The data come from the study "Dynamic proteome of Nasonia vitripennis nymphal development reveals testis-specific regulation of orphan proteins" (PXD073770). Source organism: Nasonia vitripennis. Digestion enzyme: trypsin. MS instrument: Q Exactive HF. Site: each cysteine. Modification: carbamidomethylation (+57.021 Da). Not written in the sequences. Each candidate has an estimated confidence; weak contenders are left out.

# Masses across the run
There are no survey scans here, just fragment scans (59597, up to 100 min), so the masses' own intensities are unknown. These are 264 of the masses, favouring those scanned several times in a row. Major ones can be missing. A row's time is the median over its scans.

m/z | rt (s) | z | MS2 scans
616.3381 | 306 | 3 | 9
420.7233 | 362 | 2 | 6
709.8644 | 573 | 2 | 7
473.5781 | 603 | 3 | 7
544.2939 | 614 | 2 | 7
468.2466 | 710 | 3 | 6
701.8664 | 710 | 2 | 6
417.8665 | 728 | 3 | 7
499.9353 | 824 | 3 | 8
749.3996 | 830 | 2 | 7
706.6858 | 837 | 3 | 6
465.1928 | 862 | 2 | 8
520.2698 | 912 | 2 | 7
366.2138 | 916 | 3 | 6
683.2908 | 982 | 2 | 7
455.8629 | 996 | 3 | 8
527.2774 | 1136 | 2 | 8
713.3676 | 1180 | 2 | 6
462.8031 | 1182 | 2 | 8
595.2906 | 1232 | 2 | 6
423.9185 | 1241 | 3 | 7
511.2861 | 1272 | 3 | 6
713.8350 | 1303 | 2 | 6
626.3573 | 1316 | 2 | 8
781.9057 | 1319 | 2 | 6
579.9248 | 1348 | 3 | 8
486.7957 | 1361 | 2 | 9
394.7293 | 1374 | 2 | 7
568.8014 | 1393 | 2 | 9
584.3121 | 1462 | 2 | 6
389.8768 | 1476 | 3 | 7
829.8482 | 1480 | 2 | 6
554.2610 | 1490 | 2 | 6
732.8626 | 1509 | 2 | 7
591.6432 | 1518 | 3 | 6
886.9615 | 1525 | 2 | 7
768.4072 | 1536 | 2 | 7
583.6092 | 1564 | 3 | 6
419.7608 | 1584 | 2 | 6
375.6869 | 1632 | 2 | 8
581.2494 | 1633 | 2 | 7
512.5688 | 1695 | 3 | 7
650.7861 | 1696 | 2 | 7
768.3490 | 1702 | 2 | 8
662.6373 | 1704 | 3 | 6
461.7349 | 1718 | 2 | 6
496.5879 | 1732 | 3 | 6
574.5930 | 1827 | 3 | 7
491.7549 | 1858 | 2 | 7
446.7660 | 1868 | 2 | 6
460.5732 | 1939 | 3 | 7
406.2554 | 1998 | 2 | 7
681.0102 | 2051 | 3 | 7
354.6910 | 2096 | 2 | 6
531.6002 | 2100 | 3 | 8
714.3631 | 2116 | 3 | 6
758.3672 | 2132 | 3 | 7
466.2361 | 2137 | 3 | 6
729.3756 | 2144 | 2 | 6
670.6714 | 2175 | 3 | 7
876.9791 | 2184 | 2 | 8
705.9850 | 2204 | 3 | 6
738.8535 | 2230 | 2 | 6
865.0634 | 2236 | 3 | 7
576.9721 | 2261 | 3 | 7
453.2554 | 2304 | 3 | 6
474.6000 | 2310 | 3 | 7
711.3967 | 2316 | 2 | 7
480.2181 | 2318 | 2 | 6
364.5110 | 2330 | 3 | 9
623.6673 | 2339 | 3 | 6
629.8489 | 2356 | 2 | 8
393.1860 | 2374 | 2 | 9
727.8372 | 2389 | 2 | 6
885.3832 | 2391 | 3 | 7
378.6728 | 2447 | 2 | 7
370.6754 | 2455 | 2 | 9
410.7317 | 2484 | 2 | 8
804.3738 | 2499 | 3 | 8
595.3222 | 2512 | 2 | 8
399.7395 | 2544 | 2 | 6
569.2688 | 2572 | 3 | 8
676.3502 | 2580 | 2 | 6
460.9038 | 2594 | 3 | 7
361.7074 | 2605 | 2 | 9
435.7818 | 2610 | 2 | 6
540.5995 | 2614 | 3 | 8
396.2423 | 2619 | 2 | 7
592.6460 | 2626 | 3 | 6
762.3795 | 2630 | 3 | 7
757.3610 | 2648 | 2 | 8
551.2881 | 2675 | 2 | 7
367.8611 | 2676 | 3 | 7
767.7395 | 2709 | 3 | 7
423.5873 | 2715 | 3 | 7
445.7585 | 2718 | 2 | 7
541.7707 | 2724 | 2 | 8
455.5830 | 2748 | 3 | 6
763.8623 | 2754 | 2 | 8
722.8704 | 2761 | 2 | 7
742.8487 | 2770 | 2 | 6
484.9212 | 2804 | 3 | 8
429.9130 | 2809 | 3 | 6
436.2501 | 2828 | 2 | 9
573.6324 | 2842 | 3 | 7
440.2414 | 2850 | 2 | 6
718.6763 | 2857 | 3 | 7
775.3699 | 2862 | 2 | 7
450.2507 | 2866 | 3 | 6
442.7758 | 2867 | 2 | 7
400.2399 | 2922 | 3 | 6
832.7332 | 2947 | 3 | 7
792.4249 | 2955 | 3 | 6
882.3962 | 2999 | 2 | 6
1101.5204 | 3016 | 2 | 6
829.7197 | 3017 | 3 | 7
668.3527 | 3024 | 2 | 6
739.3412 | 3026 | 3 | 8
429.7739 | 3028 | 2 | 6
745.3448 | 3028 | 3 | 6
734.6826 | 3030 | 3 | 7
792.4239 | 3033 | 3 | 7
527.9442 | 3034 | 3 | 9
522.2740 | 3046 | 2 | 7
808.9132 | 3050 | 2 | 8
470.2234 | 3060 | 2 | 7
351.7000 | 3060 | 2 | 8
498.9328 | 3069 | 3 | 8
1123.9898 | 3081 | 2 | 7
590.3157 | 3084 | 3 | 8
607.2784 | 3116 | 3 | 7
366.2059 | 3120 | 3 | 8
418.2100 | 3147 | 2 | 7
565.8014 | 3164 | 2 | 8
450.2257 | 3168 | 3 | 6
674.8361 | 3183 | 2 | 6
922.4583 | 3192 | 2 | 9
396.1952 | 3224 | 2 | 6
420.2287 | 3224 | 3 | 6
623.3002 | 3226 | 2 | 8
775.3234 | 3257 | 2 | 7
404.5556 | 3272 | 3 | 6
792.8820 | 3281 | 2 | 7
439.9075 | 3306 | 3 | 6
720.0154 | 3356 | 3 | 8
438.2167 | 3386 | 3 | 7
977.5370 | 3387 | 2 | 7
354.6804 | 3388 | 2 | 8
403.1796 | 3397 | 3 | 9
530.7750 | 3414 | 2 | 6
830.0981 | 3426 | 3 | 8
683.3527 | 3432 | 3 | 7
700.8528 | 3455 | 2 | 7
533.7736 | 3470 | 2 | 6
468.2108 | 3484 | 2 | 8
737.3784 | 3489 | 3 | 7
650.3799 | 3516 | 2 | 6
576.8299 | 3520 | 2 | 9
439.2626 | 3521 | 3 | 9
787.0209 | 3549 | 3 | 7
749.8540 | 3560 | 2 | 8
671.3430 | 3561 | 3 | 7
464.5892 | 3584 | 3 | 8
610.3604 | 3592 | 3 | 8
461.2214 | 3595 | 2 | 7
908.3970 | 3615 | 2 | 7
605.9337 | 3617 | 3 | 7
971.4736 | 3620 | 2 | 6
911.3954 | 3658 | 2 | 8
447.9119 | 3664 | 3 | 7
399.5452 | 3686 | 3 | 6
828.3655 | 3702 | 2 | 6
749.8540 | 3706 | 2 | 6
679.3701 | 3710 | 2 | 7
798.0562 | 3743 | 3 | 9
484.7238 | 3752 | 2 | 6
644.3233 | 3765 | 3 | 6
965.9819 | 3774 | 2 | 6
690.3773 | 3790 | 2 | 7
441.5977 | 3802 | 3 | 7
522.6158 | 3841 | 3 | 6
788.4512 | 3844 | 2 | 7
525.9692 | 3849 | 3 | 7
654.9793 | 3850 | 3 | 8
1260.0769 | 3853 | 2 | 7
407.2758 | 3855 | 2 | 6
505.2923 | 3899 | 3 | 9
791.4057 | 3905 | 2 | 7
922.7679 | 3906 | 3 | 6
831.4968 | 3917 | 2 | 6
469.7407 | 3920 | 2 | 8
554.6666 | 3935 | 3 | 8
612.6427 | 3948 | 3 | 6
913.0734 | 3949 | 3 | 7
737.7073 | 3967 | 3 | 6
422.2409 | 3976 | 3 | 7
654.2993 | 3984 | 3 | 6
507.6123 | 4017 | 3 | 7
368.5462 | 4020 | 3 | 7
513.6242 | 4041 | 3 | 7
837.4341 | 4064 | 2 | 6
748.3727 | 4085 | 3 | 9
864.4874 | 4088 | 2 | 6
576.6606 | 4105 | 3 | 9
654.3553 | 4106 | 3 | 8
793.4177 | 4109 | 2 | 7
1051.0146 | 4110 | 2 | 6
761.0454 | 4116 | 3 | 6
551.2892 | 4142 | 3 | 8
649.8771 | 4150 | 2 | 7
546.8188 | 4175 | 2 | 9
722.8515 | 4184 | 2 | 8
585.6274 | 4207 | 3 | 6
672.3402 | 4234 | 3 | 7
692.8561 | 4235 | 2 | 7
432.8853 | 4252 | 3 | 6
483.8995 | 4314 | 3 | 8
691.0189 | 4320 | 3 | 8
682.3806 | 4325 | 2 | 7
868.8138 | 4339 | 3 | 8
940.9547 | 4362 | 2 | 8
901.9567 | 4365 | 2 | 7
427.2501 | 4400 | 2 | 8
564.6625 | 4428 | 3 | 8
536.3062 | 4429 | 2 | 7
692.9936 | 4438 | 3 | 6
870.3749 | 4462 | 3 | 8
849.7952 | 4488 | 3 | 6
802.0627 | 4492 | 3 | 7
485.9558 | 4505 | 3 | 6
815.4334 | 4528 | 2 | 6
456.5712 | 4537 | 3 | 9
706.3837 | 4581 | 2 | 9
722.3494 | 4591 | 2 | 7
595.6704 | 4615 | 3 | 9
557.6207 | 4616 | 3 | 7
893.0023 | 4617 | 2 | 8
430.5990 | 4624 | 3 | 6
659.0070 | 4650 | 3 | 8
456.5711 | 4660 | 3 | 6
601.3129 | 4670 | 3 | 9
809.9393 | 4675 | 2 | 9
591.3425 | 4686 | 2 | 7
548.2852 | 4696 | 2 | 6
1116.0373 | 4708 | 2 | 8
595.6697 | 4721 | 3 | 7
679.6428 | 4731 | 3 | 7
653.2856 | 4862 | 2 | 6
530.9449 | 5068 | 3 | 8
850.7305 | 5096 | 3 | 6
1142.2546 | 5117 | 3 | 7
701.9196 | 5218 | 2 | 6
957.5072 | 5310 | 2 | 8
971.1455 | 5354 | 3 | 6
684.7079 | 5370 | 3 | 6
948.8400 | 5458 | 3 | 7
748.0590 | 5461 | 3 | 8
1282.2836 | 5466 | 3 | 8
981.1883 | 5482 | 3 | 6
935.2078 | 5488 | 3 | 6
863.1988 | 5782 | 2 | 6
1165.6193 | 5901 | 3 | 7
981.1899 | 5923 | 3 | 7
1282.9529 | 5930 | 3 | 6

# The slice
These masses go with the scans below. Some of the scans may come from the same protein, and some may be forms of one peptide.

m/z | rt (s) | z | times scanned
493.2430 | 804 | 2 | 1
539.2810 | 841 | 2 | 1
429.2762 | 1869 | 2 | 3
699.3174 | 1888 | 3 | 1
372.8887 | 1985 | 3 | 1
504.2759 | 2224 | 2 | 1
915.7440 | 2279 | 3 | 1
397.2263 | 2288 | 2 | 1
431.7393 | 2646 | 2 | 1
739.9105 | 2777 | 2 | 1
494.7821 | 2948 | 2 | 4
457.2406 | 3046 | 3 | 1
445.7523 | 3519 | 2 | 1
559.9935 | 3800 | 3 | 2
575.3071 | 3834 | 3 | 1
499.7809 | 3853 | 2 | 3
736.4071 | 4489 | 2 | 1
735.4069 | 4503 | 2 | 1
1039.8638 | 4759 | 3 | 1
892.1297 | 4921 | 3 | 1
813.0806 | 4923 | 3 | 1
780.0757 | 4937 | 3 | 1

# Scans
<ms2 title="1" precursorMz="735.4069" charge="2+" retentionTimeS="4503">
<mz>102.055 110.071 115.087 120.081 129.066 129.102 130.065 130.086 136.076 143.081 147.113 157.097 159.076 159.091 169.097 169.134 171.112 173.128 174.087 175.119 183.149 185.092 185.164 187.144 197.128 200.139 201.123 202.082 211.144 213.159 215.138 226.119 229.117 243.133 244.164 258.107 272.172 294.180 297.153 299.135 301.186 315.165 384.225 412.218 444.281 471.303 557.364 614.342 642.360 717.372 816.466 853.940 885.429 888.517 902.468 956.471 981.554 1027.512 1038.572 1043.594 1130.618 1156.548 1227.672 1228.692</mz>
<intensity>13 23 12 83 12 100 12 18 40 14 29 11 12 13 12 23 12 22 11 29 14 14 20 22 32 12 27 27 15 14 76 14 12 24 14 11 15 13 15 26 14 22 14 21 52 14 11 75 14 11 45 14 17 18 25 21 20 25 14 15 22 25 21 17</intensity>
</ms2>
Fragment ions:
102.055: a1
129.102: y1-H2O
130.086: y1-NH3
147.113: y1
215.138: a2
243.133: b2
299.135: internal-PSN
412.218: internal-IPSN
444.281: y4
557.364: y5
614.342: y11++
816.466: y7
1043.594: y9
1130.618: y10
1227.672: y11
Peptide call: EIPSNICVLPSLK
ID confidence: 99%
Likely also present: NSLEAAYDAIEFK, charge 2, m/z 735.86; its peaks: b2 202.082, y2 294.180, b3 315.165, y7 885.429, y8 956.471, y9 1027.512, y10 1156.548

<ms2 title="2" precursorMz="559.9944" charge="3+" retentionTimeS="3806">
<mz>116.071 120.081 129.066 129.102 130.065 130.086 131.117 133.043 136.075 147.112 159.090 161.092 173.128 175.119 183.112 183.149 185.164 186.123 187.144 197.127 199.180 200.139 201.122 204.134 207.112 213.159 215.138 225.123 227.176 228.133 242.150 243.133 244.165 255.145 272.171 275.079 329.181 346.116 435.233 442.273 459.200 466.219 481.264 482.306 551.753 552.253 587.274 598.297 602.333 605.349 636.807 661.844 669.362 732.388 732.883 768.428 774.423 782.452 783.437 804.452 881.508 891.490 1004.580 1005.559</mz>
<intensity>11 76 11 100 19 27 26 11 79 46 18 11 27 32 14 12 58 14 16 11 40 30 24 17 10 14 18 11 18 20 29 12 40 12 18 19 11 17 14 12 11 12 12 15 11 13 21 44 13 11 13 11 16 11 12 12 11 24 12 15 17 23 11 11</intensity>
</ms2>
Fragment ions:
129.102: y1-H2O
130.086: y1-NH3
147.112: y1
225.123: b2-NH3
242.150: b2
605.349: y11++
669.362: y6
774.423: y14-NH3++
782.452: y7
881.508: y8
Peptide call: LQNLTNLVLHSNAIK
ID confidence: 90%

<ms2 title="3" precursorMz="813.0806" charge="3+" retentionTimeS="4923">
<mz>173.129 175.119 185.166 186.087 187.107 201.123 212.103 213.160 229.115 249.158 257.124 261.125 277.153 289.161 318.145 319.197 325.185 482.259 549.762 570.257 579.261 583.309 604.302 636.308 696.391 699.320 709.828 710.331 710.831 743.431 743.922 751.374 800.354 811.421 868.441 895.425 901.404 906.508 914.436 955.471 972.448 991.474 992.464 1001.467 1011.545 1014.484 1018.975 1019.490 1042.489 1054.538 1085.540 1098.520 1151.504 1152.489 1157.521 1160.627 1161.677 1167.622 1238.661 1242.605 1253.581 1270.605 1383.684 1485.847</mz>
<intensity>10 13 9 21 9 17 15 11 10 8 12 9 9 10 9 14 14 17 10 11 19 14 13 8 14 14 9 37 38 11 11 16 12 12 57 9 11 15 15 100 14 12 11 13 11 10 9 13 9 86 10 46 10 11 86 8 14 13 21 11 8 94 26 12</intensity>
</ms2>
Fragment ions:
185.166: internal-IV-CO
186.087: b2
187.107: internal-VS
201.123: y2-NH3
213.160: internal-IV
257.124: b3
319.197: y3
482.259: y4
570.257: b11-H2O++
579.261: b11++
583.309: y5
696.391: y6
811.421: y7
868.441: y8
895.425: b9
955.471: y9
1042.489: b10
1054.538: y10
1157.521: b11
1167.622: y11
1242.605: a12
1253.581: b12-NH3
1270.605: b12
1383.684: b13
Peptide call: NAATLATHDFDLIVSGDLTYTAK
ID confidence: 99%

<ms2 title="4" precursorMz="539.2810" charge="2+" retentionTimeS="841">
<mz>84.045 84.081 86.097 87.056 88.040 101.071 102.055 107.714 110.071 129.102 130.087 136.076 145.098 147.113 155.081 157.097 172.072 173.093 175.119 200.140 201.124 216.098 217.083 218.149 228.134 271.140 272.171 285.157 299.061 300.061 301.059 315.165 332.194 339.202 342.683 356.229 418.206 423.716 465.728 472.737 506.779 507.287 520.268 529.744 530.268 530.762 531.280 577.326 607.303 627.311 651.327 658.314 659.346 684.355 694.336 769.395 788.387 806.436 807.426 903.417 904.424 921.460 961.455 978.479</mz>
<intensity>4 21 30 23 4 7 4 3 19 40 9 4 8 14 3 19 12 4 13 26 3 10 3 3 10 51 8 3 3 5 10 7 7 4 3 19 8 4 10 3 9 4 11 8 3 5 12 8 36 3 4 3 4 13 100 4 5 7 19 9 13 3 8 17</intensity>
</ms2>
Fragment ions:
84.081: K-NH3 immonium
86.097: L/I immonium
87.056: N immonium
129.102: a2
130.087: y1-NH3
147.113: y1
157.097: b2
172.072: internal-GN
200.140: y2-H2O
201.124: y2-NH3
216.098: internal-TN
218.149: y2
228.134: internal-NL
271.140: b3
285.157: internal-GNL
315.165: y3-NH3
332.194: y3
520.268: y5
530.268: prec-H2O++
530.762: prec-NH3++
607.303: y6
627.311: b7-H2O
694.336: y7
807.426: y8
921.460: y9
961.455: y10-NH3
978.479: y10
Peptide call: VGNLSSSTNAK
ID confidence: 99%
Likely also present: ATDEQINER, charge 2, m/z 538.25; its peaks: b2 173.093, y1 175.119, y3 418.206, y5 659.346, y6 788.387, y7 903.417

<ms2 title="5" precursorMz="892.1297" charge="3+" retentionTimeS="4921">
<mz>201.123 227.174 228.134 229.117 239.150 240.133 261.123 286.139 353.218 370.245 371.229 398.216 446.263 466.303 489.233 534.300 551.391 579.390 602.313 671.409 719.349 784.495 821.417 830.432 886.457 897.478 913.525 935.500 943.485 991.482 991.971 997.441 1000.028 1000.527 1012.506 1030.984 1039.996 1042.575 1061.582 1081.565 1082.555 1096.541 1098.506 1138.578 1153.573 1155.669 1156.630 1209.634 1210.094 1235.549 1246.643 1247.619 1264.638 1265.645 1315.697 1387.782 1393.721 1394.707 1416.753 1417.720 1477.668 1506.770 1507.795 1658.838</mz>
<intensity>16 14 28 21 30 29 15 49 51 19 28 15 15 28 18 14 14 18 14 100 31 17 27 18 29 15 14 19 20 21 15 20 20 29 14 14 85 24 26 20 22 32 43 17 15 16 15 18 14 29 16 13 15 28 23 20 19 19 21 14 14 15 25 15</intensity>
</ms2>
Fragment ions:
201.123: a2
229.117: b2
286.139: b3
353.218: internal-KEL-H2O
371.229: internal-KEL
446.263: y4
671.409: y6
784.495: y7
821.417: y14-NH3++
886.457: y15++
913.525: y8
943.485: y16++
1000.028: y17++
1000.527: y17++ isotope
1042.575: y9
1081.565: y18++
1138.578: y19++
1155.669: y10
1264.638: b22++
1315.697: y11
1416.753: y12
1658.838: y14
Peptide call: LDGINYLNINQTCLEEIPKELGK
ID confidence: 99%

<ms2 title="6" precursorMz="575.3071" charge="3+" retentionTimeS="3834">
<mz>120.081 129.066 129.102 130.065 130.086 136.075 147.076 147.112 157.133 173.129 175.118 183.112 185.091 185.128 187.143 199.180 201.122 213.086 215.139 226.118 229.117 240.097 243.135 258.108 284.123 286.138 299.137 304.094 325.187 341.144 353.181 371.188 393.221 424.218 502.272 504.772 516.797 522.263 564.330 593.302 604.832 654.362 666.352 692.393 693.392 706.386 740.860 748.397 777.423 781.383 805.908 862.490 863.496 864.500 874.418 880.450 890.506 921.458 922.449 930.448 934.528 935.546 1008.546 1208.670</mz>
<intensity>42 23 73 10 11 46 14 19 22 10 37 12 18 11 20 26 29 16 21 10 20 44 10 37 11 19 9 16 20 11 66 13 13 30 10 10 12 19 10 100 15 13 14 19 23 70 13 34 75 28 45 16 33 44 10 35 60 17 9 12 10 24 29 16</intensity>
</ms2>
Fragment ions:
136.075: Y immonium
175.118: y1
201.122: a2
229.117: b2
286.138: b3
304.094: internal-DGM
504.772: y8++
604.832: y10++
654.362: y11++
666.352: y5
748.397: y13++
781.383: y6
805.908: y14++
880.450: y7
1008.546: y8
1208.670: y10
Peptide call: IDGMVSLKVDNLTYR
ID confidence: 99%
Likely also present: EQLAIAEFAR, charge 2, m/z 574.31; its peaks: b2 258.108, b3 371.188, y3 393.221, y4 522.263, y5 593.302, y6 706.386, y7 777.423, y8 890.506

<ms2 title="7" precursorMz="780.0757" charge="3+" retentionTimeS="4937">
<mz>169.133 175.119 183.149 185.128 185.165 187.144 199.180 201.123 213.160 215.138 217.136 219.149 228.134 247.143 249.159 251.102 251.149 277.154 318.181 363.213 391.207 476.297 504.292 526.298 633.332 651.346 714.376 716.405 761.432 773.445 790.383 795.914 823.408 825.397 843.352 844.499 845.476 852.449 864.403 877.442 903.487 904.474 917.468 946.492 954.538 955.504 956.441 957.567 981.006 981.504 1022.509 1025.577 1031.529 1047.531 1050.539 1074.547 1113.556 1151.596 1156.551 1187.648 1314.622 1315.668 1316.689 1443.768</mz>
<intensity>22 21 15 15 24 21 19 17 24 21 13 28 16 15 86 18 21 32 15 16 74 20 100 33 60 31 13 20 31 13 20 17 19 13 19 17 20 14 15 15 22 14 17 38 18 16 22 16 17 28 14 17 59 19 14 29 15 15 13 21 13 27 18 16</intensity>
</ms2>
Fragment ions:
249.159: a2
277.154: b2
716.405: y6
795.914: y13++
852.449: y14++
877.442: b8-H2O
946.492: y8
981.006: y17++
981.504: y17++ isotope
1031.529: y18++
1074.547: y9
1187.648: y10
1443.768: y12
Peptide call: IYTGAELFQQLQTEADNLRK
ID confidence: 90%

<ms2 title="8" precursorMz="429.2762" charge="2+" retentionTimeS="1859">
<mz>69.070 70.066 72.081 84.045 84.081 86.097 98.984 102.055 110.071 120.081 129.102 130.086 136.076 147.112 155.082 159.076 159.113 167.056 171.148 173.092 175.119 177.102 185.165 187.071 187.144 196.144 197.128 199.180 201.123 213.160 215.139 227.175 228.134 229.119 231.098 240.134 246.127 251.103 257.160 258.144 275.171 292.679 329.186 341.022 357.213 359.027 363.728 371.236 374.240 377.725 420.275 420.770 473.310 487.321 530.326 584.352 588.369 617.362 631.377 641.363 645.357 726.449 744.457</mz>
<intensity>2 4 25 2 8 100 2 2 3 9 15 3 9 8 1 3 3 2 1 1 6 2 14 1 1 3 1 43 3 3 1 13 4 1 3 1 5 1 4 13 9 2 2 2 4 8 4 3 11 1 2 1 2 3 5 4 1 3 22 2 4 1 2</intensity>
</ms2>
Fragment ions:
72.081: V immonium
84.045: Q-NH3 immonium
84.081: K-NH3 immonium
86.097: L/I immonium
129.102: y1-H2O
130.086: y1-NH3
147.112: y1
159.076: internal-TG
187.144: internal-LT-CO
197.128: internal-LT-H2O
199.180: a2
215.139: internal-LT
227.175: b2
228.134: internal-VQ
257.160: y2-H2O
258.144: y2-NH3
275.171: y2
357.213: y3-NH3
363.728: y7-H2O++
374.240: y3
420.275: prec-H2O++
473.310: y4
530.326: y5
631.377: y6
726.449: y7-H2O
744.457: y7
Peptide call: ILTGVVQK
ID confidence: 99%

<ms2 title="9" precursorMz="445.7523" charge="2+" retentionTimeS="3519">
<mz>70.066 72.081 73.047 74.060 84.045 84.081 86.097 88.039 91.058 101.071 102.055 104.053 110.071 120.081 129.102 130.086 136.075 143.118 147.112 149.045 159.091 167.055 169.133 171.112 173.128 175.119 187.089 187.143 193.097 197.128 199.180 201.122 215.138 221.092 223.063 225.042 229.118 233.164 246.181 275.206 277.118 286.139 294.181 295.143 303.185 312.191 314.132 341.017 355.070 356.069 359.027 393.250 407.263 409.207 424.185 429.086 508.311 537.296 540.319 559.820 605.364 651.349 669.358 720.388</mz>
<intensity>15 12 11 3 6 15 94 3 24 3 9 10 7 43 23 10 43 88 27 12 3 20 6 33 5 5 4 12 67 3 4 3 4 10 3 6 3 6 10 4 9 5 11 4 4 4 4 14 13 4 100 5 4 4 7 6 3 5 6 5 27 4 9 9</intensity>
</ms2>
Fragment ions:
70.066: P immonium
74.060: T immonium
84.081: K-NH3 immonium
86.097: L/I immonium
88.039: D immonium
120.081: F immonium
129.102: y1-H2O
130.086: y1-NH3
143.118: a2
147.112: y1
171.112: b2
187.143: internal-TL-CO
197.128: internal-TL-H2O
201.122: internal-LD-CO
215.138: internal-TL
229.118: internal-LD
286.139: b3
294.181: y2
303.185: y5++
312.191: internal-PTL
314.132: internal-DPT
407.263: y3
508.311: y4
605.364: y5
720.388: y6
Peptide call: GLDPTLFK
ID confidence: 99%

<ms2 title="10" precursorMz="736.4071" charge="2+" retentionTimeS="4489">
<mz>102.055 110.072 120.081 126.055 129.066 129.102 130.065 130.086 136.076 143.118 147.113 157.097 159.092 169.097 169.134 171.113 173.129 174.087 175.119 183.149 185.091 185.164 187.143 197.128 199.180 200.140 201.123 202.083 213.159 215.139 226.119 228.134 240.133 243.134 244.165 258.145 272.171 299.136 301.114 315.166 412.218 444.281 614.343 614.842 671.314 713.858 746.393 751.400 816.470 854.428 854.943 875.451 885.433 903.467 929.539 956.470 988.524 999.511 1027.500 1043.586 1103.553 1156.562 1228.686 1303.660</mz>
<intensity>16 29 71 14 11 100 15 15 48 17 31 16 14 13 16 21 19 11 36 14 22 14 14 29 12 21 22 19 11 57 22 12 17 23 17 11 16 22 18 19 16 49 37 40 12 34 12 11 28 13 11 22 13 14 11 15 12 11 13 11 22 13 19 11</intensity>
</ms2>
Fragment ions:
102.055: a1
129.102: y1-H2O
130.086: y1-NH3
147.113: y1
215.139: a2
243.134: b2
299.136: internal-PSN
315.166: internal-SNI
412.218: internal-IPSN
444.281: y4
614.343: y11++
614.842: y11++ isotope
671.314: internal-PSNICV
816.470: y7
929.539: y8
1043.586: y9
Peptide call: EIPSNICVLPSLK picked at isotope +2
ID confidence: 99%

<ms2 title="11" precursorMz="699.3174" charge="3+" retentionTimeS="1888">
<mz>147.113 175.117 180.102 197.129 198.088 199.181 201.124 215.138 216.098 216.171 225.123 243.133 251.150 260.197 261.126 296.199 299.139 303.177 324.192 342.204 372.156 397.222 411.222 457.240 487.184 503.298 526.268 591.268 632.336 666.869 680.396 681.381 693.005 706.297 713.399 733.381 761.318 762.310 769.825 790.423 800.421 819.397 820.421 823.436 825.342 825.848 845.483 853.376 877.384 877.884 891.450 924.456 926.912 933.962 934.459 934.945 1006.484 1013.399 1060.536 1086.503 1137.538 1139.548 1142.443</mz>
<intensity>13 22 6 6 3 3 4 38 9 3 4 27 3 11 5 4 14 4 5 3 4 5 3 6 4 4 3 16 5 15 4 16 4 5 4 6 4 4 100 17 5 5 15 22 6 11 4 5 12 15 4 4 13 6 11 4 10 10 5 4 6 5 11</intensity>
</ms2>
Fragment ions:
175.117: y1
198.088: internal-SQ-H2O
215.138: a2
216.098: internal-SQ
225.123: b2-H2O
243.133: b2
303.177: y2
324.192: b3-H2O
342.204: b3
397.222: internal-PGNK
411.222: b4-H2O
526.268: internal-PGNKE
591.268: y4
706.297: y5
761.318: y12-NH3++
769.825: y12++
825.342: y13-NH3++
825.848: y13-NH3++ isotope
853.376: y6
877.384: y14++
877.884: y14++ isotope
926.912: y15++
1013.399: y7
1142.443: y8
Peptide call: ELVSQPGNKECFDCQQR picked at isotope +1
ID confidence: 99%

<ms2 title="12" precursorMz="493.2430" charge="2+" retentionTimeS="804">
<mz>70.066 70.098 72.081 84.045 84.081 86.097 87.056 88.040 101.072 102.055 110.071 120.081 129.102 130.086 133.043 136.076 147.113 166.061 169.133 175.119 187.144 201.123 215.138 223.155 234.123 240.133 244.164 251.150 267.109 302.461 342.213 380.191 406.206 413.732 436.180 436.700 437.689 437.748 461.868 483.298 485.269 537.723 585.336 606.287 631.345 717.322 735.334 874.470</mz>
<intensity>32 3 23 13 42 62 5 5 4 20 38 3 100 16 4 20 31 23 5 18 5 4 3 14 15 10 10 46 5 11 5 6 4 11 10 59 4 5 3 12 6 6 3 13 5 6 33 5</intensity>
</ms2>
Fragment ions:
84.045: E-H2O immonium
84.081: K-NH3 immonium
86.097: L/I immonium
102.055: E immonium
110.071: H immonium
129.102: y1-H2O
130.086: y1-NH3
133.043: C(cam) immonium
147.113: y1
223.155: a2
251.150: b2
267.109: internal-HE
380.191: b3
436.180: y3
436.700: y7++
606.287: y5
717.322: y6-H2O
735.334: y6
Peptide call: LHEGICEK
ID confidence: 99%

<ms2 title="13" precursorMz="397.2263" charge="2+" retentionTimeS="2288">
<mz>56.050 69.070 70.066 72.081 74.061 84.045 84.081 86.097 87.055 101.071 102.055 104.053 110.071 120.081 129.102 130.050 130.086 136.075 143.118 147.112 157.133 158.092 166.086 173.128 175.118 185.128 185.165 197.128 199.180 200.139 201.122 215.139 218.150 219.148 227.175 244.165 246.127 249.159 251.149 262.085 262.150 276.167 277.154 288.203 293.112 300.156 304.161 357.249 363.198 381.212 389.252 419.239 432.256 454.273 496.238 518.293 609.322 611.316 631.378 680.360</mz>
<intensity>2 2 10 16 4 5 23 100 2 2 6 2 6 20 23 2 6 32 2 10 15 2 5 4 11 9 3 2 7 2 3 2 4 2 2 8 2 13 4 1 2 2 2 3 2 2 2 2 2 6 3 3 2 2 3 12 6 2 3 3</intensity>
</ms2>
Fragment ions:
84.081: K-NH3 immonium
86.097: L/I immonium
129.102: y1-H2O
130.086: y1-NH3
136.075: Y immonium
147.112: y1
157.133: a2
185.128: b2
200.139: y2-H2O
201.122: y2-NH3
218.150: y2
300.156: internal-ALD
381.212: y3
496.238: y4
609.322: y5
680.360: y6
Peptide call: LALDYAK
ID confidence: 99%

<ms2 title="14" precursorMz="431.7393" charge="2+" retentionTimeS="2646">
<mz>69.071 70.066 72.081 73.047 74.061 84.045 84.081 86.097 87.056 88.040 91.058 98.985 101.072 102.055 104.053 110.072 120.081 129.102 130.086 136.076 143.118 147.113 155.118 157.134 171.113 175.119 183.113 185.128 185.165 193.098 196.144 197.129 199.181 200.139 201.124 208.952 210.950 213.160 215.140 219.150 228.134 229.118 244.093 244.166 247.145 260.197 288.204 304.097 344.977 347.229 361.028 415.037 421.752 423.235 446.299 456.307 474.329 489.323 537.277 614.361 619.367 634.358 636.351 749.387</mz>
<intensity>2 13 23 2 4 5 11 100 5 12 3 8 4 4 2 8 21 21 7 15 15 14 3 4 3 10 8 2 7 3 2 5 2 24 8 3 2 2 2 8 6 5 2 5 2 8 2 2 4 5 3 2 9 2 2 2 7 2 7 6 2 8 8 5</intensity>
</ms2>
Against scan 6, the neutral mass is about 861.44 Da lighter. Shared peaks include scan 6's b2. Shifted by that mass: that scan's y8 to 147.113 (y1 here), y10 to 347.229 (y3 here).
Fragment ions:
72.081: V immonium
84.081: K-NH3 immonium
86.097: L/I immonium
88.040: D immonium
104.053: M immonium
129.102: y1-H2O
130.086: y1-NH3
147.113: y1
201.124: a2
215.140: y4-NH3++
229.118: b2
260.197: y2
304.097: internal-DGM
347.229: y3
446.299: y4
634.358: y6
749.387: y7
Peptide call: IDGMVSLK
ID confidence: 99%

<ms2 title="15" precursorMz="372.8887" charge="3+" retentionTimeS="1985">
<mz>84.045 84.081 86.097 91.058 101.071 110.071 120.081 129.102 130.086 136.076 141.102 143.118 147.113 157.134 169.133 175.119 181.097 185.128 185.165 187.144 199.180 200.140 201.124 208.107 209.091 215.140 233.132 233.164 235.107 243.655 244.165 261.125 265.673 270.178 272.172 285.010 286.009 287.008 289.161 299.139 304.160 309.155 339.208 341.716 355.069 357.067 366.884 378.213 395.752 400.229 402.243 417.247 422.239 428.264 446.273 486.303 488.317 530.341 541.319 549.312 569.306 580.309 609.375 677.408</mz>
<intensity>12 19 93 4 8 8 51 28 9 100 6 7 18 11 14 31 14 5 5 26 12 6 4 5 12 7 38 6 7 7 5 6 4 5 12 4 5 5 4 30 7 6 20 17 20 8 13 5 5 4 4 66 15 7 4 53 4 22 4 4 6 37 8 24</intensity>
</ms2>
Fragment ions:
84.045: Q-NH3 immonium
84.081: K-NH3 immonium
86.097: L/I immonium
101.071: a1
120.081: F immonium
129.102: y1-H2O
130.086: y1-NH3
147.113: y1
208.107: b2-H2O
209.091: b2-NH3
265.673: y4++
309.155: b3-H2O
339.208: y5++
366.884: prec-H2O+++
395.752: y6++
400.229: y3-NH3
422.239: b4-H2O
446.273: y7++
530.341: y4
569.306: b5-H2O
677.408: y5
Peptide call: QPTIFLNRK
ID confidence: 99%

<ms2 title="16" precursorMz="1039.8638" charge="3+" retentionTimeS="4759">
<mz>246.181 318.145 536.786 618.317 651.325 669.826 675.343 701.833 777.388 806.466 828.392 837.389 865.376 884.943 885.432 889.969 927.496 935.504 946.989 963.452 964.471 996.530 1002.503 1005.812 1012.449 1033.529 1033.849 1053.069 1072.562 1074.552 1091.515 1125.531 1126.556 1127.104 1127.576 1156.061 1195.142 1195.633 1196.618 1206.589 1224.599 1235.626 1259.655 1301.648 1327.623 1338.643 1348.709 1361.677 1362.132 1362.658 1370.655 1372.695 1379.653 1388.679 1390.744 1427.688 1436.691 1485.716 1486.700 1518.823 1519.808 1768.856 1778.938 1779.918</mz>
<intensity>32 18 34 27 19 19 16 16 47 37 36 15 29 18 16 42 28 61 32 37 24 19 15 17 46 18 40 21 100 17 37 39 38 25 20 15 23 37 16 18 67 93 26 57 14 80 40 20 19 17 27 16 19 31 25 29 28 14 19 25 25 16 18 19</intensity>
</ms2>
Fragment ions: none made
Peptide call: no peptide assigned

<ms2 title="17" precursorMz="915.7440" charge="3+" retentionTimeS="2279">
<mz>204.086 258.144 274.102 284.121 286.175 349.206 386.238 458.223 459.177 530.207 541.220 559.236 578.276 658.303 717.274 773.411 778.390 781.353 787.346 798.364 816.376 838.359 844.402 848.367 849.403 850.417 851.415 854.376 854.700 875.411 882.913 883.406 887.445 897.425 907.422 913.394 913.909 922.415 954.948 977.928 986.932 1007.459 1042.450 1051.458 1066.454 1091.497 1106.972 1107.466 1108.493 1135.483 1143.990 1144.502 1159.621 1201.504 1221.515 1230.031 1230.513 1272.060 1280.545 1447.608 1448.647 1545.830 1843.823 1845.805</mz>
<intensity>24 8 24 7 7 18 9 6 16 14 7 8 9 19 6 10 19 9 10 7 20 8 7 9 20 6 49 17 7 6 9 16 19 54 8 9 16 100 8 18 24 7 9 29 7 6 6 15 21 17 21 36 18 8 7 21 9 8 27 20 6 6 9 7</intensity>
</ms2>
Fragment ions:
274.102: internal-TGD
284.121: internal-PAD
286.175: b3
349.206: y3
458.223: b5
578.276: y5
778.390: y7
875.411: y8-H2O
913.909: y17-NH3++
922.415: y17++
977.928: y18-H2O++
986.932: y18++
1007.459: y9
1042.450: y19-H2O++
1051.458: y19++
1106.972: y20-NH3++
1107.466: y20-NH3++ isotope
1135.483: y21-NH3++
1143.990: y21++
1201.504: y22++
1221.515: y23-NH3++
1230.031: y23++
1280.545: y24++
1447.608: y13
1843.823: y17
Peptide call: AITGDGQEEPADISDHTNDTVNDTTK picked at isotope +1
ID confidence: 99%

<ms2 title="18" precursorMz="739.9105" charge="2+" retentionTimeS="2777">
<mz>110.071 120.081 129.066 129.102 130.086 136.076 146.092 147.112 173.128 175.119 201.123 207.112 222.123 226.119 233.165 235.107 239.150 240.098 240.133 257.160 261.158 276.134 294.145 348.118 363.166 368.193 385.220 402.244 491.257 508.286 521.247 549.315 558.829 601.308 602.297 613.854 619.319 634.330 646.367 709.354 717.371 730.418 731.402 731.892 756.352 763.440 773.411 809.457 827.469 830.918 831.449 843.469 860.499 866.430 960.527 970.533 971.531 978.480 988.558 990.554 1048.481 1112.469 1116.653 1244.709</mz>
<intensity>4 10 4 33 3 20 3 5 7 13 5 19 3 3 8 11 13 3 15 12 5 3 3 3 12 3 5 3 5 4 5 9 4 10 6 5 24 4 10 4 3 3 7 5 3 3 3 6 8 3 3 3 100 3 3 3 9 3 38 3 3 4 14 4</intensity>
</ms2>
Fragment ions:
120.081: F immonium
175.119: y1
207.112: a2
226.119: internal-QP
233.165: internal-IF-CO
235.107: b2
257.160: internal-QK
261.158: internal-IF
276.134: internal-FQ
363.166: b3
385.220: y3-NH3
402.244: y3
491.257: b4
549.315: y4
558.829: y9++
601.308: b5-H2O
602.297: b5-NH3
613.854: y10-H2O++
619.319: b5
731.402: prec-NH3++
763.440: y6
843.469: y7-NH3
860.499: y7
971.531: y8-NH3
988.558: y8
1116.653: y9
1244.709: y10
Peptide call: SFQKQPTIFLNR
ID confidence: 99%

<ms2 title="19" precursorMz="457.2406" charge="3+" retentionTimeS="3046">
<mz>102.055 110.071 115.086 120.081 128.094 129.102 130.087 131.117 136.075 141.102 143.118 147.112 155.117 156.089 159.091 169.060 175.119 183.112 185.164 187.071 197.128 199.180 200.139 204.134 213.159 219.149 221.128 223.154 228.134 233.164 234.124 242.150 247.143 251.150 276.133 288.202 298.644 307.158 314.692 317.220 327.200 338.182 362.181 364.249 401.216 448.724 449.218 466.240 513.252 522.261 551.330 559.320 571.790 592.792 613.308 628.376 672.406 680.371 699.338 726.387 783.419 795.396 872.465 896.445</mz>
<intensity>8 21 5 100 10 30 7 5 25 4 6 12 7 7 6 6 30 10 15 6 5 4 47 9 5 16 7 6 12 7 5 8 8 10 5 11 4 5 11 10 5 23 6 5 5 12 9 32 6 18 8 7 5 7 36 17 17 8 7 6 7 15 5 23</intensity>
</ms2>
Fragment ions:
102.055: E immonium
120.081: F immonium
175.119: y1
200.139: a2
228.134: b2
327.200: b3
448.724: y7++
513.252: y8-H2O++
522.261: y8++
551.330: y4
571.790: y9++
680.371: y5
795.396: y6
896.445: y7
Peptide call: NLVFTDETFKR
ID confidence: 99%

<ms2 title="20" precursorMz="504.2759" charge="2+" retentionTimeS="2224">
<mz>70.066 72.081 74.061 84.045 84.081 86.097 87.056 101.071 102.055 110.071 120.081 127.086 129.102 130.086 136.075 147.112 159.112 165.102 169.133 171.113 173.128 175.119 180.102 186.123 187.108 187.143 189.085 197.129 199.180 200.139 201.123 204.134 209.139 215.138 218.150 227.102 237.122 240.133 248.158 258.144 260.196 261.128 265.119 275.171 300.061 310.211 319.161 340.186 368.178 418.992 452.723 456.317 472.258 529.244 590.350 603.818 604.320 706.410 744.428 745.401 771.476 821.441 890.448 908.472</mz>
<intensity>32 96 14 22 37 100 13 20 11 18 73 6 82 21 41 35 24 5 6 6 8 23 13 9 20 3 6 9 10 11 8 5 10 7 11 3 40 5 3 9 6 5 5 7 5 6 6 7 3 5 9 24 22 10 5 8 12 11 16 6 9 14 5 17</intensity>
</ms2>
Fragment ions:
70.066: P immonium
72.081: V immonium
84.081: K-NH3 immonium
86.097: L/I immonium
129.102: y1-H2O
130.086: y1-NH3
136.075: Y immonium
147.112: y1
159.112: a2
169.133: internal-PV-CO
187.108: b2
197.129: internal-PV
260.196: y2
310.211: internal-PVI
456.317: y4
706.410: y6
821.441: y7
908.472: y8
Peptide call: VSDSYPVIK
ID confidence: 99%

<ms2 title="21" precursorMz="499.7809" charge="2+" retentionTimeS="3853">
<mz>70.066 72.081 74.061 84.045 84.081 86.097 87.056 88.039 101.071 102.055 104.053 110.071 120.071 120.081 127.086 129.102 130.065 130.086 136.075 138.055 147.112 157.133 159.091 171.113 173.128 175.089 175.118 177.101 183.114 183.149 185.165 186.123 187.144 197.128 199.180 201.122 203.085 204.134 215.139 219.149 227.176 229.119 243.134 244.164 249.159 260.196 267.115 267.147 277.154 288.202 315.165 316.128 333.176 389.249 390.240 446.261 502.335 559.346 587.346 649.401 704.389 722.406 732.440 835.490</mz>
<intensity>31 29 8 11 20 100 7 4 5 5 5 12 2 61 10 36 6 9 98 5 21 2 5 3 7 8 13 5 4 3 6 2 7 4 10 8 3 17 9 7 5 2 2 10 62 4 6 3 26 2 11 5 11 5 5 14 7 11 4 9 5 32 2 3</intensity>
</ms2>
Fragment ions:
84.045: E-H2O immonium
84.081: K-NH3 immonium
86.097: L/I immonium
102.055: E immonium
129.102: y1-H2O
130.086: y1-NH3
136.075: Y immonium
147.112: y1
186.123: y2-H2O
199.180: internal-LL-CO
204.134: y2
215.139: internal-LE-CO
227.176: internal-LL
243.134: internal-LE
249.159: a2
277.154: b2
315.165: y3-H2O
333.176: y3
390.240: internal-LYL
446.261: y4
559.346: y5
704.389: y6-H2O
722.406: y6
835.490: y7
Peptide call: YLYLLEGK
ID confidence: 99%

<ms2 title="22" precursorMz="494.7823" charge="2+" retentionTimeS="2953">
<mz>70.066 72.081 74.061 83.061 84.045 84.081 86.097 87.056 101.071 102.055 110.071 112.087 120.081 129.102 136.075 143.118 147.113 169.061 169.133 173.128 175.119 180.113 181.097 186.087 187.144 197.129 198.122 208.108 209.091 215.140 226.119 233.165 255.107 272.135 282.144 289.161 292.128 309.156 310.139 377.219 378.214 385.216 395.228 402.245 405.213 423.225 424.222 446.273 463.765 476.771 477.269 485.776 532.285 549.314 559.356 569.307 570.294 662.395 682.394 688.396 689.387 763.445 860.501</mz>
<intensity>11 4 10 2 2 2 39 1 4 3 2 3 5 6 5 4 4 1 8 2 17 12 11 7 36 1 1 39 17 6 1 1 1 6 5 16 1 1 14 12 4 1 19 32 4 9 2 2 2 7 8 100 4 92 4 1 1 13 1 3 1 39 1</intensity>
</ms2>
Against scan 18, this peptide measures about 490.26 Da lighter. Shared peaks include scan 18's y1, y3, y4, y6 and y7.
Fragment ions:
70.066: P immonium
74.061: T immonium
84.045: Q-NH3 immonium
86.097: L/I immonium
87.056: N immonium
101.071: a1
112.087: R-NH3 immonium
120.081: F immonium
175.119: y1
187.144: internal-TI-CO
197.129: internal-TI-H2O
198.122: a2
208.108: b2-H2O
209.091: b2-NH3
215.140: internal-TI
226.119: b2
272.135: y2-NH3
289.161: y2
309.156: b3-H2O
310.139: b3-NH3
385.216: y3-NH3
402.245: y3
423.225: b4-NH3
485.776: prec-H2O++
532.285: y4-NH3
549.314: y4
569.307: b5-H2O
570.294: b5-NH3
662.395: y5
682.394: b6-H2O
763.445: y6
860.501: y7
Peptide call: QPTIFLNR
ID confidence: 99%

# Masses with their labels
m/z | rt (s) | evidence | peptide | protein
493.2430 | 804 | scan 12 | LHEGICEK | B3/B4 tRNA-binding domain-containing protein (A0A7M7G709)
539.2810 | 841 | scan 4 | VGNLSSSTNAK | B3/B4 tRNA-binding domain-containing protein (A0A7M7G709)
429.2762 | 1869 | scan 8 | ILTGVVQK | Small ribosomal subunit protein uS17 (A0A7M7HBH6)
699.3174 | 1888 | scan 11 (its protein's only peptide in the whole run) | ELVSQPGNKECFDCQQR picked at isotope +1 | Arf-GAP domain-containing protein (A0A7M7H686) (rests on one peptide)
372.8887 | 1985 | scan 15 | QPTIFLNRK | Small ribosomal subunit protein uS17 (A0A7M7HBH6)
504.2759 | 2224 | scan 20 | VSDSYPVIK | B3/B4 tRNA-binding domain-containing protein (A0A7M7G709)
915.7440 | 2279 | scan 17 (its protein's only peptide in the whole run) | AITGDGQEEPADISDHTNDTVNDTTK picked at isotope +1 | Coiled-coil and C2 domain-containing protein 1-like (A0A7M7QQI0) (rests on one peptide)
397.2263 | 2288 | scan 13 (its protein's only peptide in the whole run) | LALDYAK | Coiled-coil and C2 domain-containing protein 1-like (A0A7M7QQI0) (rests on one peptide)
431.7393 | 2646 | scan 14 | IDGMVSLK | Serine/arginine-rich splicing factor 2 (A0A7M7PZR9)
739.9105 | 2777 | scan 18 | SFQKQPTIFLNR | Small ribosomal subunit protein uS17 (A0A7M7HBH6)
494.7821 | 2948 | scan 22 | QPTIFLNR | Small ribosomal subunit protein uS17 (A0A7M7HBH6)
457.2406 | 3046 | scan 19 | NLVFTDETFKR | B3/B4 tRNA-binding domain-containing protein (A0A7M7G709)
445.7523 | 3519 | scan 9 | GLDPTLFK | B3/B4 tRNA-binding domain-containing protein (A0A7M7G709)
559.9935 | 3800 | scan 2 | LQNLTNLVLHSNAIK | B3/B4 tRNA-binding domain-containing protein (A0A7M7G709)
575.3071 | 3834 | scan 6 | IDGMVSLKVDNLTYR | Serine/arginine-rich splicing factor 2 (A0A7M7PZR9)
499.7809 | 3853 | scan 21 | YLYLLEGK | B3/B4 tRNA-binding domain-containing protein (A0A7M7G709)
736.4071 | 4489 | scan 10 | EIPSNICVLPSLK picked at isotope +2 | B3/B4 tRNA-binding domain-containing protein (A0A7M7G709)
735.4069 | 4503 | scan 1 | EIPSNICVLPSLK | B3/B4 tRNA-binding domain-containing protein (A0A7M7G709)
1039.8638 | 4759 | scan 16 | unknown | -
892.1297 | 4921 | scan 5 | LDGINYLNINQTCLEEIPKELGK | B3/B4 tRNA-binding domain-containing protein (A0A7M7G709)
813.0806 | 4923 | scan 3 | NAATLATHDFDLIVSGDLTYTAK | B3/B4 tRNA-binding domain-containing protein (A0A7M7G709)
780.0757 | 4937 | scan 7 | IYTGAELFQQLQTEADNLRK | B3/B4 tRNA-binding domain-containing protein (A0A7M7G709)

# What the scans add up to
- Scans 1, 2, 3, 4, 5, 7, 9, 10, 12, 19, 20 and 21: 11 peptides of B3/B4 tRNA-binding domain-containing protein (100122893, A0A7M7G709). These scans cover residues 34-79, 172-184, 244-254, 286-294, 313-323, 331-338, 340-362, 377-396 and 409-416 of its 529 residues.
- Scans 6 and 14: 2 peptides of Serine/arginine-rich splicing factor 2 (A0A7M7PZR9). These scans cover residues 10-24 of its 175 residues.
- Scans 8, 15, 18 and 22: 4 peptides of Small ribosomal subunit protein uS17 (100113518, A0A7M7HBH6). These scans cover residues 8-20 and 68-75 of its 154 residues.
- Scans 13 and 17: 2 peptides of Coiled-coil and C2 domain-containing protein 1-like (A0A7M7QQI0). These scans cover residues 110-135 and 627-633 of its 833 residues.